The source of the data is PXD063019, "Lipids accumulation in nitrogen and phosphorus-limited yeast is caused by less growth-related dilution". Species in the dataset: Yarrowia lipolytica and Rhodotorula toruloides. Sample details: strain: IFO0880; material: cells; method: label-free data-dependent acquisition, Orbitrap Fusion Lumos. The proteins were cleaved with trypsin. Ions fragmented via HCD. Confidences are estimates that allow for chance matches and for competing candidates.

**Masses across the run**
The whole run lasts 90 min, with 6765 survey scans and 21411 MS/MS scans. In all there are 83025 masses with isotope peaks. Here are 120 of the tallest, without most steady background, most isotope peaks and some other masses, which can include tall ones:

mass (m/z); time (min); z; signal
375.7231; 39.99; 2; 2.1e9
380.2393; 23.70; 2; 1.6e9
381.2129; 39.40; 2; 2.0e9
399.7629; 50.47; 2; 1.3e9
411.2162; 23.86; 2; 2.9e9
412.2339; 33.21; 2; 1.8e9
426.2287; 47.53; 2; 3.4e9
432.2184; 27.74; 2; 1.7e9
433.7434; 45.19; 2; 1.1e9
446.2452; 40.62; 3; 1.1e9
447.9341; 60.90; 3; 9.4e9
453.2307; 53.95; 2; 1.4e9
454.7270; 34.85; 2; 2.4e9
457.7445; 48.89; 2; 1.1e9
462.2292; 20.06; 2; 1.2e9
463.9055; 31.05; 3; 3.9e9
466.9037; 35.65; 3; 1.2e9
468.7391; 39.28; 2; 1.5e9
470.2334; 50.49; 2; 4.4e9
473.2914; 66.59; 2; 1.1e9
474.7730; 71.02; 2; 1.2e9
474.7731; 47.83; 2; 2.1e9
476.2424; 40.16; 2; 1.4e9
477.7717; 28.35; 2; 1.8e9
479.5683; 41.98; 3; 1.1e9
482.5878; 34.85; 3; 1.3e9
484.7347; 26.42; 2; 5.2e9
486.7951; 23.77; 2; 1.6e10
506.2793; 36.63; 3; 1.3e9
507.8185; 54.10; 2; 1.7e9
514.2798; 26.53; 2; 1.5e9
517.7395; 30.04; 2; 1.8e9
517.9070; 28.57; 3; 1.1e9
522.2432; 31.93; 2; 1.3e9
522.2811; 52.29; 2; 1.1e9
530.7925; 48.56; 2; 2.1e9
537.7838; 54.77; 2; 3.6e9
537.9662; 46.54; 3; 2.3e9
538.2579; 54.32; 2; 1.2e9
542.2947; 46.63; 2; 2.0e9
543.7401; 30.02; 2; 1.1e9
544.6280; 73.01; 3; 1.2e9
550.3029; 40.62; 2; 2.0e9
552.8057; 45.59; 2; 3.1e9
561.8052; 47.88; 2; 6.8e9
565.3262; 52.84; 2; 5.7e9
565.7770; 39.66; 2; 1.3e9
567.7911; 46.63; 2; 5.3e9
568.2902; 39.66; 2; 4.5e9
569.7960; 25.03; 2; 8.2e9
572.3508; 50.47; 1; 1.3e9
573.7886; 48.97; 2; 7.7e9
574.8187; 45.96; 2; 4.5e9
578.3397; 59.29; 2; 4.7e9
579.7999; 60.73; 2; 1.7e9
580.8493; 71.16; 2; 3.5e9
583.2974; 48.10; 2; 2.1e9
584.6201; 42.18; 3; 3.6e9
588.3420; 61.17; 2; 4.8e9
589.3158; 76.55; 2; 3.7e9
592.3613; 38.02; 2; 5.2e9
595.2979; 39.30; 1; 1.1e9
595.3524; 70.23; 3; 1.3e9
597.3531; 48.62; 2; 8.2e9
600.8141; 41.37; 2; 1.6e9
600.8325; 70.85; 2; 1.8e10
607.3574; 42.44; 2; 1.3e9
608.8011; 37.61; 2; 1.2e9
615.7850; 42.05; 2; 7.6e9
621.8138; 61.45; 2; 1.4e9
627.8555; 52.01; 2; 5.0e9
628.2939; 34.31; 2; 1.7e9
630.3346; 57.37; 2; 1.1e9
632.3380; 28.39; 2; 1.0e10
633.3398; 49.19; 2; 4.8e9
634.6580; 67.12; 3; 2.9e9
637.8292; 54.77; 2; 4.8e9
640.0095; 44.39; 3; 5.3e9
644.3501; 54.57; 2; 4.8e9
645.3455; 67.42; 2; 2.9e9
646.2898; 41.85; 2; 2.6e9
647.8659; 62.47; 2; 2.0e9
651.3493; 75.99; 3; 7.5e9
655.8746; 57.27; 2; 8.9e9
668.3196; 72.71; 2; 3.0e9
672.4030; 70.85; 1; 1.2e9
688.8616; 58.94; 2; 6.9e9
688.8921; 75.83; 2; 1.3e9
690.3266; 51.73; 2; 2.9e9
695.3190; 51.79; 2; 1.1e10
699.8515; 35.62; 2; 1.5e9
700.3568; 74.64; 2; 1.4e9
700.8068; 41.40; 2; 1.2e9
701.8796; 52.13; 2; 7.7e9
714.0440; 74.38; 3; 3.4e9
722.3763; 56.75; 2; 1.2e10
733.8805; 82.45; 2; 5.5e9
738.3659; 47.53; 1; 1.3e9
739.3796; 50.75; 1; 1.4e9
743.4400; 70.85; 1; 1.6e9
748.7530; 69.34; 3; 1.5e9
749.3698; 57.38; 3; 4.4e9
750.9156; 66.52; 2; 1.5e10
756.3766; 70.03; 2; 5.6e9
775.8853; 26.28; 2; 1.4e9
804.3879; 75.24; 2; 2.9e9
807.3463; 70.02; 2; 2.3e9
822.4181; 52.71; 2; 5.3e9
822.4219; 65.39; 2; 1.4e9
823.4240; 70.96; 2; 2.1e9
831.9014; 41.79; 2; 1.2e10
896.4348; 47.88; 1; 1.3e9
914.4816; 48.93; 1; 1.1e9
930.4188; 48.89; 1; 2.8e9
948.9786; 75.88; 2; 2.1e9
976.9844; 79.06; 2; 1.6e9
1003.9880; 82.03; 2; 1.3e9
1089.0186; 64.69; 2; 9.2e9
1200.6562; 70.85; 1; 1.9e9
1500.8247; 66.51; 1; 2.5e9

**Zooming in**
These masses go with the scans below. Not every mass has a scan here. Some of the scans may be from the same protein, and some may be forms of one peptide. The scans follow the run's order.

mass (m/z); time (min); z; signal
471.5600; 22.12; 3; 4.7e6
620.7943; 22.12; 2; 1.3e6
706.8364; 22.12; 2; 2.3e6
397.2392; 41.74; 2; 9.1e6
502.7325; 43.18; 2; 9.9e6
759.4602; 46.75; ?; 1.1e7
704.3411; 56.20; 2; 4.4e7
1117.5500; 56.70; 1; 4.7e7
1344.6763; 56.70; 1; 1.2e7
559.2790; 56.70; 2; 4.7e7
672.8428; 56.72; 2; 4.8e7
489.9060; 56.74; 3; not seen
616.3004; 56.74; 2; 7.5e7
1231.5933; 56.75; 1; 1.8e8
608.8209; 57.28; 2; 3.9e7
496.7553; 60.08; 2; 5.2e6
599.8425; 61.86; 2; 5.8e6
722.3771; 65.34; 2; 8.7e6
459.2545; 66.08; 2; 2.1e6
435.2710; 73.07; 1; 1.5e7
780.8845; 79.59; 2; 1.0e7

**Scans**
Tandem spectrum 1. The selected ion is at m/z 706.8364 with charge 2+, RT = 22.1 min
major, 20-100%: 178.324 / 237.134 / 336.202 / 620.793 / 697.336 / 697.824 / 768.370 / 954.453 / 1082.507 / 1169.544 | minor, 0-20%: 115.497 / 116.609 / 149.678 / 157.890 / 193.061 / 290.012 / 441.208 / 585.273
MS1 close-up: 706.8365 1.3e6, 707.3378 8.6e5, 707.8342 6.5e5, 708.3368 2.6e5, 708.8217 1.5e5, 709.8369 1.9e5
Matched peaks: 441.208 -> b6-H2O; 585.273 -> y12^2; 620.793 -> y13^2; 697.336 -> y7; 697.824 -> precursor-H2O^2; 768.370 -> y8; 954.453 -> y9; 1082.507 -> y11; 1169.544 -> y12
Interpretation: ATASGAWAGEGAHAR
Estimated probability: 0.90
Source protein: FGENESH: predicted gene_6.12 protein (FGENESH: predicted gene_6.12, A0A0K3CBV4)

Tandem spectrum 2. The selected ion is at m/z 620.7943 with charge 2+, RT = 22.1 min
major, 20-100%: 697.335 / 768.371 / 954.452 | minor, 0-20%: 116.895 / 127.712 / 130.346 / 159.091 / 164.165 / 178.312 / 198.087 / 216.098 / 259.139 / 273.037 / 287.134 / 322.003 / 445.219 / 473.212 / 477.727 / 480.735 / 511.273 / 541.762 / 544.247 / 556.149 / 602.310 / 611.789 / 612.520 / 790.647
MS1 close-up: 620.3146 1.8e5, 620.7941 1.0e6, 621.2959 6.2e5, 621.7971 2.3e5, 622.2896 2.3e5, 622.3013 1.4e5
Compared with scan 1, the neutral mass is about 172.08 Da lighter. The two peak together, so the shorter may have broken off the longer in the ion source. Shared peaks include that scan's y7, y8 and y9.
Matched peaks: 159.091 -> Imm-W; 198.087 -> b3-H2O; 216.098 -> b3; 259.139 -> a4; 287.134 -> b4; 445.219 -> a5; 473.212 -> b5; 477.727 -> y9^2; 511.273 -> y5; 541.762 -> y11^2; 544.247 -> b6; 611.789 -> precursor-H2O^2; 697.335 -> y7; 768.371 -> y8; 954.452 -> y9
Interpretation: ASGAWAGEGAHAR
Estimated probability: 0.99
Source protein: FGENESH: predicted gene_6.12 protein (FGENESH: predicted gene_6.12, A0A0K3CBV4)

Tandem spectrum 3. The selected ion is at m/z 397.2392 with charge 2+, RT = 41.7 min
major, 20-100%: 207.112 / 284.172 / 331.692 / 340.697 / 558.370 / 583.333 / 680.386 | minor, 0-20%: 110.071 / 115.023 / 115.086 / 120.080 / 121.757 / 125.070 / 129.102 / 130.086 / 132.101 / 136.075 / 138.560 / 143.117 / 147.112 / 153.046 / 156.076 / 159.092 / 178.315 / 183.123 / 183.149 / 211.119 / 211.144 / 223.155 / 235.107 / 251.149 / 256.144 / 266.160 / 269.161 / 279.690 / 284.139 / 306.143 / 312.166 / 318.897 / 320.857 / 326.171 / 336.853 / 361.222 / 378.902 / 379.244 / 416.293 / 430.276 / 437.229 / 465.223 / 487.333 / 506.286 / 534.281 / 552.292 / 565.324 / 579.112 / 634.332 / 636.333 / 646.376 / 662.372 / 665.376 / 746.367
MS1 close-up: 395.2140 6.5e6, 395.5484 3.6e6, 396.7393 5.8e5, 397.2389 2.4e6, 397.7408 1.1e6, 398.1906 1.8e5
Matched peaks: none made
Interpretation: no reliable match

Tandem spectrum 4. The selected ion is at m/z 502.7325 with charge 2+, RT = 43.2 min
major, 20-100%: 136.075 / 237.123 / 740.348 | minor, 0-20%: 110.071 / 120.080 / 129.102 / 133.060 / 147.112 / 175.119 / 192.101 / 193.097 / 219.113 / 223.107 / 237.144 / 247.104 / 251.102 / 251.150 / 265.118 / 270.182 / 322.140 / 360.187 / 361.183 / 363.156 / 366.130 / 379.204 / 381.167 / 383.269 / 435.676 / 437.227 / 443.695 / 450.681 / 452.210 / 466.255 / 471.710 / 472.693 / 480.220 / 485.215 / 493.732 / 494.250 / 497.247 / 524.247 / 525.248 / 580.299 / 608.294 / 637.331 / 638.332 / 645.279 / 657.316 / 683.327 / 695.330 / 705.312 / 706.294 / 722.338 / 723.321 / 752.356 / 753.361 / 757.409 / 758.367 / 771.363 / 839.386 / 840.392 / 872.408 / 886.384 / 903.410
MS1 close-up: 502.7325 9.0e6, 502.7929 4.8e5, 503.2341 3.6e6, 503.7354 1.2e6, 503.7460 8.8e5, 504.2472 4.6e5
Matched peaks: 110.071 -> Imm-H; 133.060 -> y1; 136.075 -> Imm-Y; 237.123 -> a2; 247.104 -> y2; 251.150 -> internal HL; 265.118 -> b2; 322.140 -> b3; 360.187 -> y3; 381.167 -> internal GWH; 437.227 -> internal WHL; 443.695 -> y7-NH3^2; 452.210 -> y7^2; 480.220 -> y4-NH3; 493.732 -> precursor-H2O^2; 494.250 -> internal GWHL; 497.247 -> y4; 645.279 -> b5; 683.327 -> y5; 723.321 -> y6-NH3; 740.348 -> y6; 758.367 -> b6; 872.408 -> b7; 886.384 -> y7-NH3; 903.410 -> y7
Interpretation: TYGWHLNN
Estimated probability: 0.99
Source protein: 6-phosphogluconate dehydrogenase, decarboxylating (AAT19DRAFT_15167, A0A2T0A6H7)

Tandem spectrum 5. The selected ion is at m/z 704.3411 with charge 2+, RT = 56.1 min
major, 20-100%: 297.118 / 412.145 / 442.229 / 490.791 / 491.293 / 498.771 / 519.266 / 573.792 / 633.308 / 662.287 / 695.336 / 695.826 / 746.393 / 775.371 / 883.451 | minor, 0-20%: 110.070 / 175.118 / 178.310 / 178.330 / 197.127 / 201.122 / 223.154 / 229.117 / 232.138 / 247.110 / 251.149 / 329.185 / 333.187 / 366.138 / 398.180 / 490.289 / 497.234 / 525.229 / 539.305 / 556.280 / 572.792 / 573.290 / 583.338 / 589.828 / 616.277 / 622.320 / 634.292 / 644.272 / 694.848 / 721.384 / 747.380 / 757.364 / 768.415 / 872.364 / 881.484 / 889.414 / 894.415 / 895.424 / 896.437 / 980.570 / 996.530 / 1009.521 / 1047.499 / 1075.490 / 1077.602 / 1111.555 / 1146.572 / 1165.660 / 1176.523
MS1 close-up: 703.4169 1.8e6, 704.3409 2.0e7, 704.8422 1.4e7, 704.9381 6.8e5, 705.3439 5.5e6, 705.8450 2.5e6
Matched peaks: 110.070 -> Imm-H; 175.118 -> y1; 201.122 -> internal DI-CO; 223.154 -> internal IH-CO; 229.117 -> internal DI; 232.138 -> y2; 251.149 -> internal IH; 297.118 -> b3; 333.187 -> y3; 412.145 -> b4; 442.229 -> y7^2; 497.234 -> a5; 498.771 -> y8^2; 519.266 -> y4; 525.229 -> b5; 556.280 -> y9^2; 616.277 -> y5-NH3; 633.308 -> y5; 634.292 -> a6; 644.272 -> b6-H2O; 662.287 -> b6; 695.336 -> precursor-H2O^2; 695.826 -> precursor-NH3^2; 746.393 -> y6; 747.380 -> a7; 757.364 -> b7-H2O; 775.371 -> b7; 883.451 -> y7; 889.414 -> b8; 996.530 -> y8; 1047.499 -> a9; 1075.490 -> b9; 1111.555 -> y9
Interpretation: [-18.0106]-EGQDIHINWTGR
Estimated probability: 0.75
Alternative assignments: another sequence or form, probability 0.25
Source protein: 6-phosphogluconate dehydrogenase, decarboxylating (AAT19DRAFT_15167, A0A2T0A6H7), if the peptide is right

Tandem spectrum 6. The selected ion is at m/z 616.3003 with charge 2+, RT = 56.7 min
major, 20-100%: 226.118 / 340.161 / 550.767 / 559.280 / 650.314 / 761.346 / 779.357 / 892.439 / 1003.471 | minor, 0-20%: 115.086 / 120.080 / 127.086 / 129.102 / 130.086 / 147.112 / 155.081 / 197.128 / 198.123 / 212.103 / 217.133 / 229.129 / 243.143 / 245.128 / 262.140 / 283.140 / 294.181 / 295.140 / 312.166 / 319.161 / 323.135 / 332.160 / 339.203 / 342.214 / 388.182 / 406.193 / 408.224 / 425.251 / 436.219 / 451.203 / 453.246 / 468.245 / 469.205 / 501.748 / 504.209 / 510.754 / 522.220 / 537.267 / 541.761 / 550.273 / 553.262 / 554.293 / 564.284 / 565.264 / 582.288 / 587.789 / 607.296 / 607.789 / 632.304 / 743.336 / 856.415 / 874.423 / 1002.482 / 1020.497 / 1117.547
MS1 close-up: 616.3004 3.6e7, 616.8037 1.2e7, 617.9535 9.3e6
Matched peaks: 120.080 -> Imm-F; 127.086 -> internal GP-CO; 129.102 -> y1-H2O; 130.086 -> y1-NH3; 147.112 -> y1; 155.081 -> internal GP; 198.123 -> internal PQ-CO; 212.103 -> b3; 217.133 -> internal PF-CO; 226.118 -> internal PQ; 245.128 -> internal PF; 262.140 -> y2; 283.140 -> internal GPQ; 312.166 -> a4; 319.161 -> y3; 323.135 -> b4-NH3; 332.160 -> internal PFS; 339.203 -> internal PQI; 340.161 -> b4; 388.182 -> y4-H2O; 406.193 -> y4; 425.251 -> a5; 436.219 -> b5-NH3; 453.246 -> b5; 468.245 -> internal PQIE; 501.748 -> y9-H2O^2; 504.209 -> internal PFSGD; 510.754 -> y9^2; 550.273 -> y10-H2O^2; 550.767 -> y10-NH3^2; 553.262 -> y5; 554.293 -> a6; 559.280 -> y10^2; 565.264 -> b6-NH3; 582.288 -> b6; 587.789 -> y11^2; 607.296 -> precursor-H2O^2; 607.789 -> precursor-NH3^2; 632.304 -> y6-H2O; 650.314 -> y6; 761.346 -> y7-H2O; 779.357 -> y7; 874.423 -> y8-H2O; 892.439 -> y8; 1002.482 -> y9-H2O; 1003.471 -> y9-NH3; 1020.497 -> y9; 1117.547 -> y10
Interpretation: GGPQIEPFSGDK
Estimated probability: 0.99
Source protein: 6-phosphogluconate dehydrogenase, decarboxylating (AAT19DRAFT_15167, A0A2T0A6H7)

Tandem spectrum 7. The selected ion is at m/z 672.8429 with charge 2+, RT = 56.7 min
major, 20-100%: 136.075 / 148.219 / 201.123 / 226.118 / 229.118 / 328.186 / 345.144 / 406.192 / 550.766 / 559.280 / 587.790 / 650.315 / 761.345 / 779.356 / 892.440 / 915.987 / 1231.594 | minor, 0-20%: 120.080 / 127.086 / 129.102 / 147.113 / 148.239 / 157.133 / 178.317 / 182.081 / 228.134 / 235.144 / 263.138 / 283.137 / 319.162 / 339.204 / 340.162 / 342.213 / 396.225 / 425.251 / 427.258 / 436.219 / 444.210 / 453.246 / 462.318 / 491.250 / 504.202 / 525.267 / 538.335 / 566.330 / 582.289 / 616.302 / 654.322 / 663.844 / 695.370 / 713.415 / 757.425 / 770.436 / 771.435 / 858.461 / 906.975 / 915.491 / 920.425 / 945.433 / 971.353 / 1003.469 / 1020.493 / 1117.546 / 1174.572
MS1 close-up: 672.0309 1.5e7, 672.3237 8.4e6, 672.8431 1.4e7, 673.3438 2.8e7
Relative to scan 6, the neutral mass is about 113.09 Da heavier. The two peak together, so the shorter may have broken off the longer in the ion source. Shared peaks include scan 6's y4, y6, y7, y8, y9, y10, y10^2 and y11^2. Moved by the same mass: that scan's b4 to 453.246 (b5 here), b5 to 566.330 (b6 here), b6 to 695.370 (b7 here).
Matched peaks: 120.080 -> Imm-F; 129.102 -> y1-H2O; 147.113 -> y1; 226.118 -> internal PQ; 228.134 -> b3; 283.137 -> internal GPQ; 319.162 -> y3; 339.204 -> internal PQI; 340.162 -> internal GGPQ; 396.225 -> internal GPQI; 406.192 -> y4; 425.251 -> a5; 436.219 -> b5-NH3; 453.246 -> b5; 538.335 -> a6; 550.766 -> y10-NH3^2; 559.280 -> y10^2; 566.330 -> b6; 587.790 -> y11^2; 616.302 -> y12^2; 650.315 -> y6; 663.844 -> precursor-H2O^2; 695.370 -> b7; 761.345 -> y7-H2O; 779.356 -> y7; 892.440 -> y8; 1003.469 -> y9-NH3; 1020.493 -> y9; 1117.546 -> y10; 1174.572 -> y11; 1231.594 -> y12
Interpretation: IGGPQIEPFSGDK
Estimated probability: 0.99
Source protein: 6-phosphogluconate dehydrogenase, decarboxylating (AAT19DRAFT_15167, A0A2T0A6H7)

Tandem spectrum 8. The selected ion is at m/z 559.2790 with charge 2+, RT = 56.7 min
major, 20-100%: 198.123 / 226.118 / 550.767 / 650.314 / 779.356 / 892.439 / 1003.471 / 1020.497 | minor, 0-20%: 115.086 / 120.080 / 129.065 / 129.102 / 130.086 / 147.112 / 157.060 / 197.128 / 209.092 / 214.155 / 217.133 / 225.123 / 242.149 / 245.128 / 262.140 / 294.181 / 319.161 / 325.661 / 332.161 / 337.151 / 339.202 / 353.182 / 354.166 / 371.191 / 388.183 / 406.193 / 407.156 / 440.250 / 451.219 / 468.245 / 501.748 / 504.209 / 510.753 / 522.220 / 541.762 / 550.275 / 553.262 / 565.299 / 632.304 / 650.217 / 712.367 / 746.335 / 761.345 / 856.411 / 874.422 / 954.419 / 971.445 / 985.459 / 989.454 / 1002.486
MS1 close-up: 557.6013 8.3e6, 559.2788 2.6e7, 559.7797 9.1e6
Against scan 6, this peptide measures about 114.04 Da lighter. The peaks in common include that scan's y3, y4, y5, y6, y7, y8, y9 and y9^2. Moved by the same mass: scan 6's b4 to 226.118 (b2 here), b5 to 339.202 (b3 here), b6 to 468.245 (b4 here).
Matched peaks: 120.080 -> Imm-F; 129.102 -> y1-H2O; 130.086 -> y1-NH3; 147.112 -> y1; 198.123 -> a2; 209.092 -> b2-NH3; 214.155 -> internal QI-CO; 217.133 -> internal PF-CO; 226.118 -> b2; 242.149 -> internal QI; 245.128 -> internal PF; 262.140 -> y2; 319.161 -> y3; 325.661 -> y6^2; 332.161 -> internal PFS; 339.202 -> b3; 353.182 -> internal QIE-H2O; 371.191 -> internal QIE; 388.183 -> y4-H2O; 406.193 -> y4; 407.156 -> internal FSGD; 440.250 -> a4; 451.219 -> b4-NH3; 468.245 -> b4; 501.748 -> y9-H2O^2; 504.209 -> internal PFSGD; 510.753 -> y9^2; 550.275 -> precursor-H2O^2; 550.767 -> precursor-NH3^2; 553.262 -> y5; 565.299 -> b5; 632.304 -> y6-H2O; 650.314 -> y6; 712.367 -> b6; 761.345 -> y7-H2O; 779.356 -> y7; 874.422 -> y8-H2O; 892.439 -> y8; 954.419 -> b9-NH3; 971.445 -> b9; 1002.486 -> y9-H2O; 1003.471 -> y9-NH3; 1020.497 -> y9
Interpretation: PQIEPFSGDK
Estimated probability: 0.99
Source protein: 6-phosphogluconate dehydrogenase, decarboxylating (AAT19DRAFT_15167, A0A2T0A6H7)

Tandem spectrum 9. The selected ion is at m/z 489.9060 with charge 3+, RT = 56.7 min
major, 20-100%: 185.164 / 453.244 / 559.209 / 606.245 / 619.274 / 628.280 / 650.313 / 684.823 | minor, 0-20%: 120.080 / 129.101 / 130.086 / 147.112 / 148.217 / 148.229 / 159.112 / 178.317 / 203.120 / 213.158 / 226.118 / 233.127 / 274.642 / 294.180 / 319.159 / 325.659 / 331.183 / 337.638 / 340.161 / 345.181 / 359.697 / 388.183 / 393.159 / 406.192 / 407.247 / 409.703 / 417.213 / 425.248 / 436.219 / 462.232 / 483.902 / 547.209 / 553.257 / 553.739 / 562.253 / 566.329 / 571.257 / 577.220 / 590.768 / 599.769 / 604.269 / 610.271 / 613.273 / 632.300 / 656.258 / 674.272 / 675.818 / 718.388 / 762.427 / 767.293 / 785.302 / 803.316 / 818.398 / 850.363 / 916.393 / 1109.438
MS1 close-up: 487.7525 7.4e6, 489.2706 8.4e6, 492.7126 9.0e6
Against scan 7, this peptide measures about 123.02 Da heavier. The peaks in common include that scan's y1, y3, y4 and y6. Moved by the same mass: that scan's b7 to 818.398 (b8 here).
Matched peaks: 120.080 -> Imm-F; 129.101 -> y1-H2O; 130.086 -> y1-NH3; 147.112 -> y1; 185.164 -> a2; 213.158 -> b2; 226.118 -> internal PQ; 319.159 -> y3; 325.659 -> y6^2; 340.161 -> internal GGPQ; 388.183 -> y4-H2O; 393.159 -> y7-H2O^2; 406.192 -> y4; 483.902 -> precursor-H2O^3; 553.257 -> y5; 562.253 -> y10-H2O^2; 571.257 -> y10^2; 590.768 -> y11-H2O^2; 599.769 -> y11^2; 619.274 -> y12-H2O^2; 628.280 -> y12^2; 632.300 -> y6-H2O; 650.313 -> y6; 675.818 -> y13-H2O^2; 684.823 -> y13^2; 785.302 -> y7-H2O; 803.316 -> y7; 818.398 -> b8; 916.393 -> y8
Interpretation: VIGGPQIEPFSGDK plus an aluminium ion in place of three protons (+23.958 Da), site not determined
Estimated probability: 0.90
Source protein: 6-phosphogluconate dehydrogenase, decarboxylating (AAT19DRAFT_15167, A0A2T0A6H7)

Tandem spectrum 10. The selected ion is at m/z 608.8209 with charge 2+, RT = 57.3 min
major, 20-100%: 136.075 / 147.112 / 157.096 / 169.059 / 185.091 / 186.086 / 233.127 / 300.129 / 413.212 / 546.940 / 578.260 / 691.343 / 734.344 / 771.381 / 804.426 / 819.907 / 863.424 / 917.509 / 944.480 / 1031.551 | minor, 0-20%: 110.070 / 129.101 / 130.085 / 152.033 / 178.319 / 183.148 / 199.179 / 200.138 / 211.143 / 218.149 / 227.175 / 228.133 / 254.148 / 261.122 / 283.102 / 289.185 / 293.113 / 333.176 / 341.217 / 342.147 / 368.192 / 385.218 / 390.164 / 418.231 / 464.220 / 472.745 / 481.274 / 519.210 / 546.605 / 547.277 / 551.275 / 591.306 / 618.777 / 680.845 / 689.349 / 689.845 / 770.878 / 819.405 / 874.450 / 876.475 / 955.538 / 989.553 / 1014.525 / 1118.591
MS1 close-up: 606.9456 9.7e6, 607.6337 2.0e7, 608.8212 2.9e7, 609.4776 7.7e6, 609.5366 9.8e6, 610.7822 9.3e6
Matched peaks: 129.101 -> y1-H2O; 130.085 -> y1-NH3; 147.112 -> y1; 169.059 -> b2-NH3; 186.086 -> b2; 199.179 -> internal LI-CO; 200.138 -> internal NL-CO; 227.175 -> internal LI; 228.133 -> internal NL; 283.102 -> b3-NH3; 300.129 -> b3; 333.176 -> y3; 341.217 -> internal NLI; 385.218 -> a4; 413.212 -> b4; 464.220 -> y4; 578.260 -> y5; 691.343 -> y6; 804.426 -> y7; 917.509 -> y8; 1014.525 -> y9-NH3; 1031.551 -> y9
Interpretation: GQNLILNMADK
Estimated probability: 0.98
Source protein: 6-phosphogluconate dehydrogenase, decarboxylating (AAT19DRAFT_15167, A0A2T0A6H7)

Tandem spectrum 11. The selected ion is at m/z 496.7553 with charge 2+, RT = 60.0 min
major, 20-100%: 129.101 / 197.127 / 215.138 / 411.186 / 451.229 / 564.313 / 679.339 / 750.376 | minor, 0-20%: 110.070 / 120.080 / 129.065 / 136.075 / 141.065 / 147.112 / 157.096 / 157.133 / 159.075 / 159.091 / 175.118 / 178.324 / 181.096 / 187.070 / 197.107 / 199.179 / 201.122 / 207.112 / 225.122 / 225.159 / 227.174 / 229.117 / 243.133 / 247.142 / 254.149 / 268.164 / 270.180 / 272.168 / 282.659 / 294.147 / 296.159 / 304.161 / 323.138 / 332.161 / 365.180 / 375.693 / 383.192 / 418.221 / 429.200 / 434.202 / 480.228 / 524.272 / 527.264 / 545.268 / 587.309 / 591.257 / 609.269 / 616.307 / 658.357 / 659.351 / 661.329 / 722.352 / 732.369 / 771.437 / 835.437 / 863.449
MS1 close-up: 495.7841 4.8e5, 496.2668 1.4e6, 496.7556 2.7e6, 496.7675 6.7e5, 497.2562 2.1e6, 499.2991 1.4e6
Matched peaks: 120.080 -> Imm-F; 159.075 -> internal AD-CO; 175.118 -> y1; 187.070 -> internal AD; 201.122 -> internal DI-CO; 215.138 -> a2; 225.122 -> b2-H2O; 229.117 -> internal DI; 243.133 -> b2; 282.659 -> y4^2; 296.159 -> b3-H2O; 304.161 -> y2; 375.693 -> y6^2; 411.186 -> b4-H2O; 429.200 -> b4; 434.202 -> y3-NH3; 451.229 -> y3; 524.272 -> b5-H2O; 564.313 -> y4; 661.329 -> y5-H2O; 679.339 -> y5; 732.369 -> y6-H2O; 750.376 -> y6; 863.449 -> y7
Interpretation: EIADIFER
Estimated probability: 0.99
Source protein: 6-phosphogluconate dehydrogenase, decarboxylating (AAT19DRAFT_15167, A0A2T0A6H7)

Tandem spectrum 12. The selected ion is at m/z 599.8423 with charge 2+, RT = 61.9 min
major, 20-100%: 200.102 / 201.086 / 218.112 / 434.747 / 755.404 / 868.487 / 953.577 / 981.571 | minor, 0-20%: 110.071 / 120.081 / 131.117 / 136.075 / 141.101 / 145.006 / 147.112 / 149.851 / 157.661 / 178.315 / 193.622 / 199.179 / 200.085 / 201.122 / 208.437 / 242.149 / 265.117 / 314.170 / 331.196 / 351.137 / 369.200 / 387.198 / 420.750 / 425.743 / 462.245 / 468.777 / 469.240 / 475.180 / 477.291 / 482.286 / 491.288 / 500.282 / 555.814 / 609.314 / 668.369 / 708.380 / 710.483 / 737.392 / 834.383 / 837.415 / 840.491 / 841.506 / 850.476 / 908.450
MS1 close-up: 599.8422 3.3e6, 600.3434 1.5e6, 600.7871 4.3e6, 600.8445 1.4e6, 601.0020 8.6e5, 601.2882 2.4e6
Matched peaks: 200.102 -> y2-H2O; 201.086 -> y2-NH3; 201.122 -> internal SL; 218.112 -> y2; 242.149 -> internal LQ; 314.170 -> y3-NH3; 331.196 -> y3; 369.200 -> b7-H2O^2; 387.198 -> b3; 425.743 -> b8-H2O^2; 434.747 -> b8^2; 482.286 -> b9-H2O^2; 491.288 -> b9^2; 500.282 -> b4; 668.369 -> b6; 737.392 -> b7-H2O; 755.404 -> b7; 840.491 -> a8; 850.476 -> b8-H2O; 868.487 -> b8; 953.577 -> a9; 981.571 -> b9
Interpretation: TERLPASLLQA
Estimated probability: 0.99
Source protein: 6-phosphogluconate dehydrogenase, decarboxylating (AAT19DRAFT_15167, A0A2T0A6H7)

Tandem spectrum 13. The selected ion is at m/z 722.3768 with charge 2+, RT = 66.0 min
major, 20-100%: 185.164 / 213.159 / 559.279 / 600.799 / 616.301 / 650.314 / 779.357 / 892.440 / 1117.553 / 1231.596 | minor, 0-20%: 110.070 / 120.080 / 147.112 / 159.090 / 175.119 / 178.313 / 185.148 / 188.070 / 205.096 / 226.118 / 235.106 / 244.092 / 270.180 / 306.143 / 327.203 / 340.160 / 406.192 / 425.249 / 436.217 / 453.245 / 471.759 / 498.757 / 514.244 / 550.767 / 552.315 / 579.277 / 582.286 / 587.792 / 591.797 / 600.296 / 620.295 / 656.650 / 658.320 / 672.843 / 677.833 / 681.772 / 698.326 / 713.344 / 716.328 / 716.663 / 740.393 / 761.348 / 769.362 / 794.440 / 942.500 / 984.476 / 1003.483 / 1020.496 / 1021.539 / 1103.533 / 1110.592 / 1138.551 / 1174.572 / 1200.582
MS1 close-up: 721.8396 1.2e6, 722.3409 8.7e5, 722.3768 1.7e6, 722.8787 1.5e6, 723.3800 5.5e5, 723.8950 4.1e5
Compared with scan 9, this peptide measures about 23.96 Da lighter. Recurring here: that scan's b2, y1, y4 and y6. Moved by the same mass, divided by the ion's charge: that scan's b8 to 794.440, y7 to 779.357, y8 to 892.440, y10^2 to 559.279, y11^2 to 587.792.
Matched peaks: 120.080 -> Imm-F; 147.112 -> y1; 185.164 -> a2; 213.159 -> b2; 226.118 -> internal PQ; 235.106 -> internal FS; 270.180 -> b3; 327.203 -> b4; 340.160 -> internal GGPQ; 406.192 -> y4; 550.767 -> y10-NH3^2; 552.315 -> b6; 559.279 -> y10^2; 579.277 -> y11-NH3^2; 587.792 -> y11^2; 616.301 -> y12^2; 650.314 -> y6; 672.843 -> y13^2; 761.348 -> y7-H2O; 779.357 -> y7; 794.440 -> b8; 892.440 -> y8; 1020.496 -> y9; 1021.539 -> b10-NH3; 1117.553 -> y10; 1174.572 -> y11; 1231.596 -> y12
Interpretation: VIGGPQIEPFSGDK
Estimated probability: 0.99
Source protein: 6-phosphogluconate dehydrogenase, decarboxylating (AAT19DRAFT_15167, A0A2T0A6H7)

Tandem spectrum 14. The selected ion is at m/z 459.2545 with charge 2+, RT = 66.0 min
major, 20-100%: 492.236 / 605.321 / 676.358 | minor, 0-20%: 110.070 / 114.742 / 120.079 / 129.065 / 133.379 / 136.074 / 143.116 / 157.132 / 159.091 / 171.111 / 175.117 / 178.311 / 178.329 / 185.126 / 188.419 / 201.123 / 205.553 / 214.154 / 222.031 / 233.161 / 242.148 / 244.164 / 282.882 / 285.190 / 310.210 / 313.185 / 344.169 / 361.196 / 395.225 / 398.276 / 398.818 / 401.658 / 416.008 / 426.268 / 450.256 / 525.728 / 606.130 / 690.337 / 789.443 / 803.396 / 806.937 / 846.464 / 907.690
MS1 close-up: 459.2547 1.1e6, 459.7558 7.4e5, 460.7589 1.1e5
Matched peaks: 129.065 -> b2; 143.116 -> internal GI-CO; 157.132 -> internal IA-CO; 159.091 -> Imm-W; 171.111 -> internal GI; 175.117 -> y1; 185.126 -> internal IA; 214.154 -> a3; 242.148 -> b3; 285.190 -> a4; 313.185 -> b4; 344.169 -> y2-NH3; 361.196 -> y2; 395.225 -> y6^2; 398.276 -> a5; 426.268 -> b5; 450.256 -> precursor-H2O^2; 492.236 -> y3; 605.321 -> y4; 676.358 -> y5; 789.443 -> y6; 846.464 -> y7
Interpretation: AGIALMWR
Estimated probability: 0.99
Source protein: 6-phosphogluconate dehydrogenase, decarboxylating (AAT19DRAFT_15167, A0A2T0A6H7)

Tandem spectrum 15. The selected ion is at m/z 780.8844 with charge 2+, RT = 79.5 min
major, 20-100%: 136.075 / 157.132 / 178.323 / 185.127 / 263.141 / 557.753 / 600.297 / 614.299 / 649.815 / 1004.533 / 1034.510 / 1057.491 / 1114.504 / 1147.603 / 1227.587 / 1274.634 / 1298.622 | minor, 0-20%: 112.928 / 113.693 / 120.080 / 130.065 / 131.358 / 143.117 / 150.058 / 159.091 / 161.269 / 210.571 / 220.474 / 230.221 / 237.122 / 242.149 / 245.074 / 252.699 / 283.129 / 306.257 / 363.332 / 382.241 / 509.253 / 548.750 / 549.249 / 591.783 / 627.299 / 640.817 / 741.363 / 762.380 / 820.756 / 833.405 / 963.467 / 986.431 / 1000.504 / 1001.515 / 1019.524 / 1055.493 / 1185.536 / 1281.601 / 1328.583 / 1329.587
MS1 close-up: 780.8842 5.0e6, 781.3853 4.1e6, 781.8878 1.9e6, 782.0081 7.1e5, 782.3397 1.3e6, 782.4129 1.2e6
Matched peaks: 136.075 -> Imm-Y; 150.058 -> y1; 157.132 -> internal IA-CO; 159.091 -> Imm-W; 185.127 -> internal IA; 237.122 -> a2; 242.149 -> internal AGI; 263.141 -> y2; 548.750 -> b10-H2O^2; 549.249 -> b10-NH3^2; 557.753 -> b10^2; 614.299 -> b11^2; 640.817 -> b12-H2O^2; 649.815 -> b12^2; 986.431 -> b8; 1057.491 -> b9; 1114.504 -> b10; 1227.587 -> b11; 1281.601 -> b12-NH3; 1298.622 -> b12
Interpretation: TYGWHLNNAGIALM
Estimated probability: 0.80
Alternative assignments: another sequence or form, probability 0.20
Source protein: 6-phosphogluconate dehydrogenase, decarboxylating (AAT19DRAFT_15167, A0A2T0A6H7), if the peptide is right

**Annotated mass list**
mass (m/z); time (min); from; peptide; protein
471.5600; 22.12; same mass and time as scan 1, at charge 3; ATASGAWAGEGAHAR; FGENESH: predicted gene_6.12 protein (A0A0K3CBV4)
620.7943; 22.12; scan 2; ASGAWAGEGAHAR; FGENESH: predicted gene_6.12 protein (A0A0K3CBV4)
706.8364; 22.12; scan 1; ATASGAWAGEGAHAR; FGENESH: predicted gene_6.12 protein (A0A0K3CBV4)
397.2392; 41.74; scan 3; unknown; -
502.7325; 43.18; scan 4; TYGWHLNN; 6-phosphogluconate dehydrogenase, decarboxylating (A0A2T0A6H7)
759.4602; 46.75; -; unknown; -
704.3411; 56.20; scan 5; [-18.0106]-EGQDIHINWTGR (uncertain); 6-phosphogluconate dehydrogenase, decarboxylating (A0A2T0A6H7), if the peptide is right
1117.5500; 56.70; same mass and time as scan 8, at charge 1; PQIEPFSGDK; 6-phosphogluconate dehydrogenase, decarboxylating (A0A2T0A6H7)
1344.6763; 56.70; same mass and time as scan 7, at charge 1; IGGPQIEPFSGDK; 6-phosphogluconate dehydrogenase, decarboxylating (A0A2T0A6H7)
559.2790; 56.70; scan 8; PQIEPFSGDK; 6-phosphogluconate dehydrogenase, decarboxylating (A0A2T0A6H7)
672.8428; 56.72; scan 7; IGGPQIEPFSGDK; 6-phosphogluconate dehydrogenase, decarboxylating (A0A2T0A6H7)
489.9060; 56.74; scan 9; VIGGPQIEPFSGDK, carrying an aluminium ion in place of three protons (+23.958 Da) at an undetermined site; 6-phosphogluconate dehydrogenase, decarboxylating (A0A2T0A6H7)
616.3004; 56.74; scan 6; GGPQIEPFSGDK; 6-phosphogluconate dehydrogenase, decarboxylating (A0A2T0A6H7)
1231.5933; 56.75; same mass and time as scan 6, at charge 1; GGPQIEPFSGDK; 6-phosphogluconate dehydrogenase, decarboxylating (A0A2T0A6H7)
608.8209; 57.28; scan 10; GQNLILNMADK; 6-phosphogluconate dehydrogenase, decarboxylating (A0A2T0A6H7)
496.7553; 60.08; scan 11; EIADIFER; 6-phosphogluconate dehydrogenase, decarboxylating (A0A2T0A6H7)
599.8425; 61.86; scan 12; TERLPASLLQA; 6-phosphogluconate dehydrogenase, decarboxylating (A0A2T0A6H7)
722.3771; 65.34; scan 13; VIGGPQIEPFSGDK; 6-phosphogluconate dehydrogenase, decarboxylating (A0A2T0A6H7)
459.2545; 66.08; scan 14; AGIALMWR; 6-phosphogluconate dehydrogenase, decarboxylating (A0A2T0A6H7)
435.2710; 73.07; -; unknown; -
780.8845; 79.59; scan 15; TYGWHLNNAGIALM (uncertain); 6-phosphogluconate dehydrogenase, decarboxylating (A0A2T0A6H7), if the peptide is right

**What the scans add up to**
- Scans 1 and 2: 2 peptides of FGENESH: predicted gene_6.12 protein (FGENESH: predicted gene_6.12, A0A0K3CBV4). These scans cover residues 77-91 of its 640 residues.
- Scans 4, 6, 7, 8, 9, 10, 11, 12, 13 and 14: 9 peptides of 6-phosphogluconate dehydrogenase, decarboxylating (AAT19DRAFT_15167, A0A2T0A6H7). These scans cover residues 17-27, 216-223, 304-317, 349-364 and 436-446 of its 491 residues. Scans 5 and 15 may belong here too.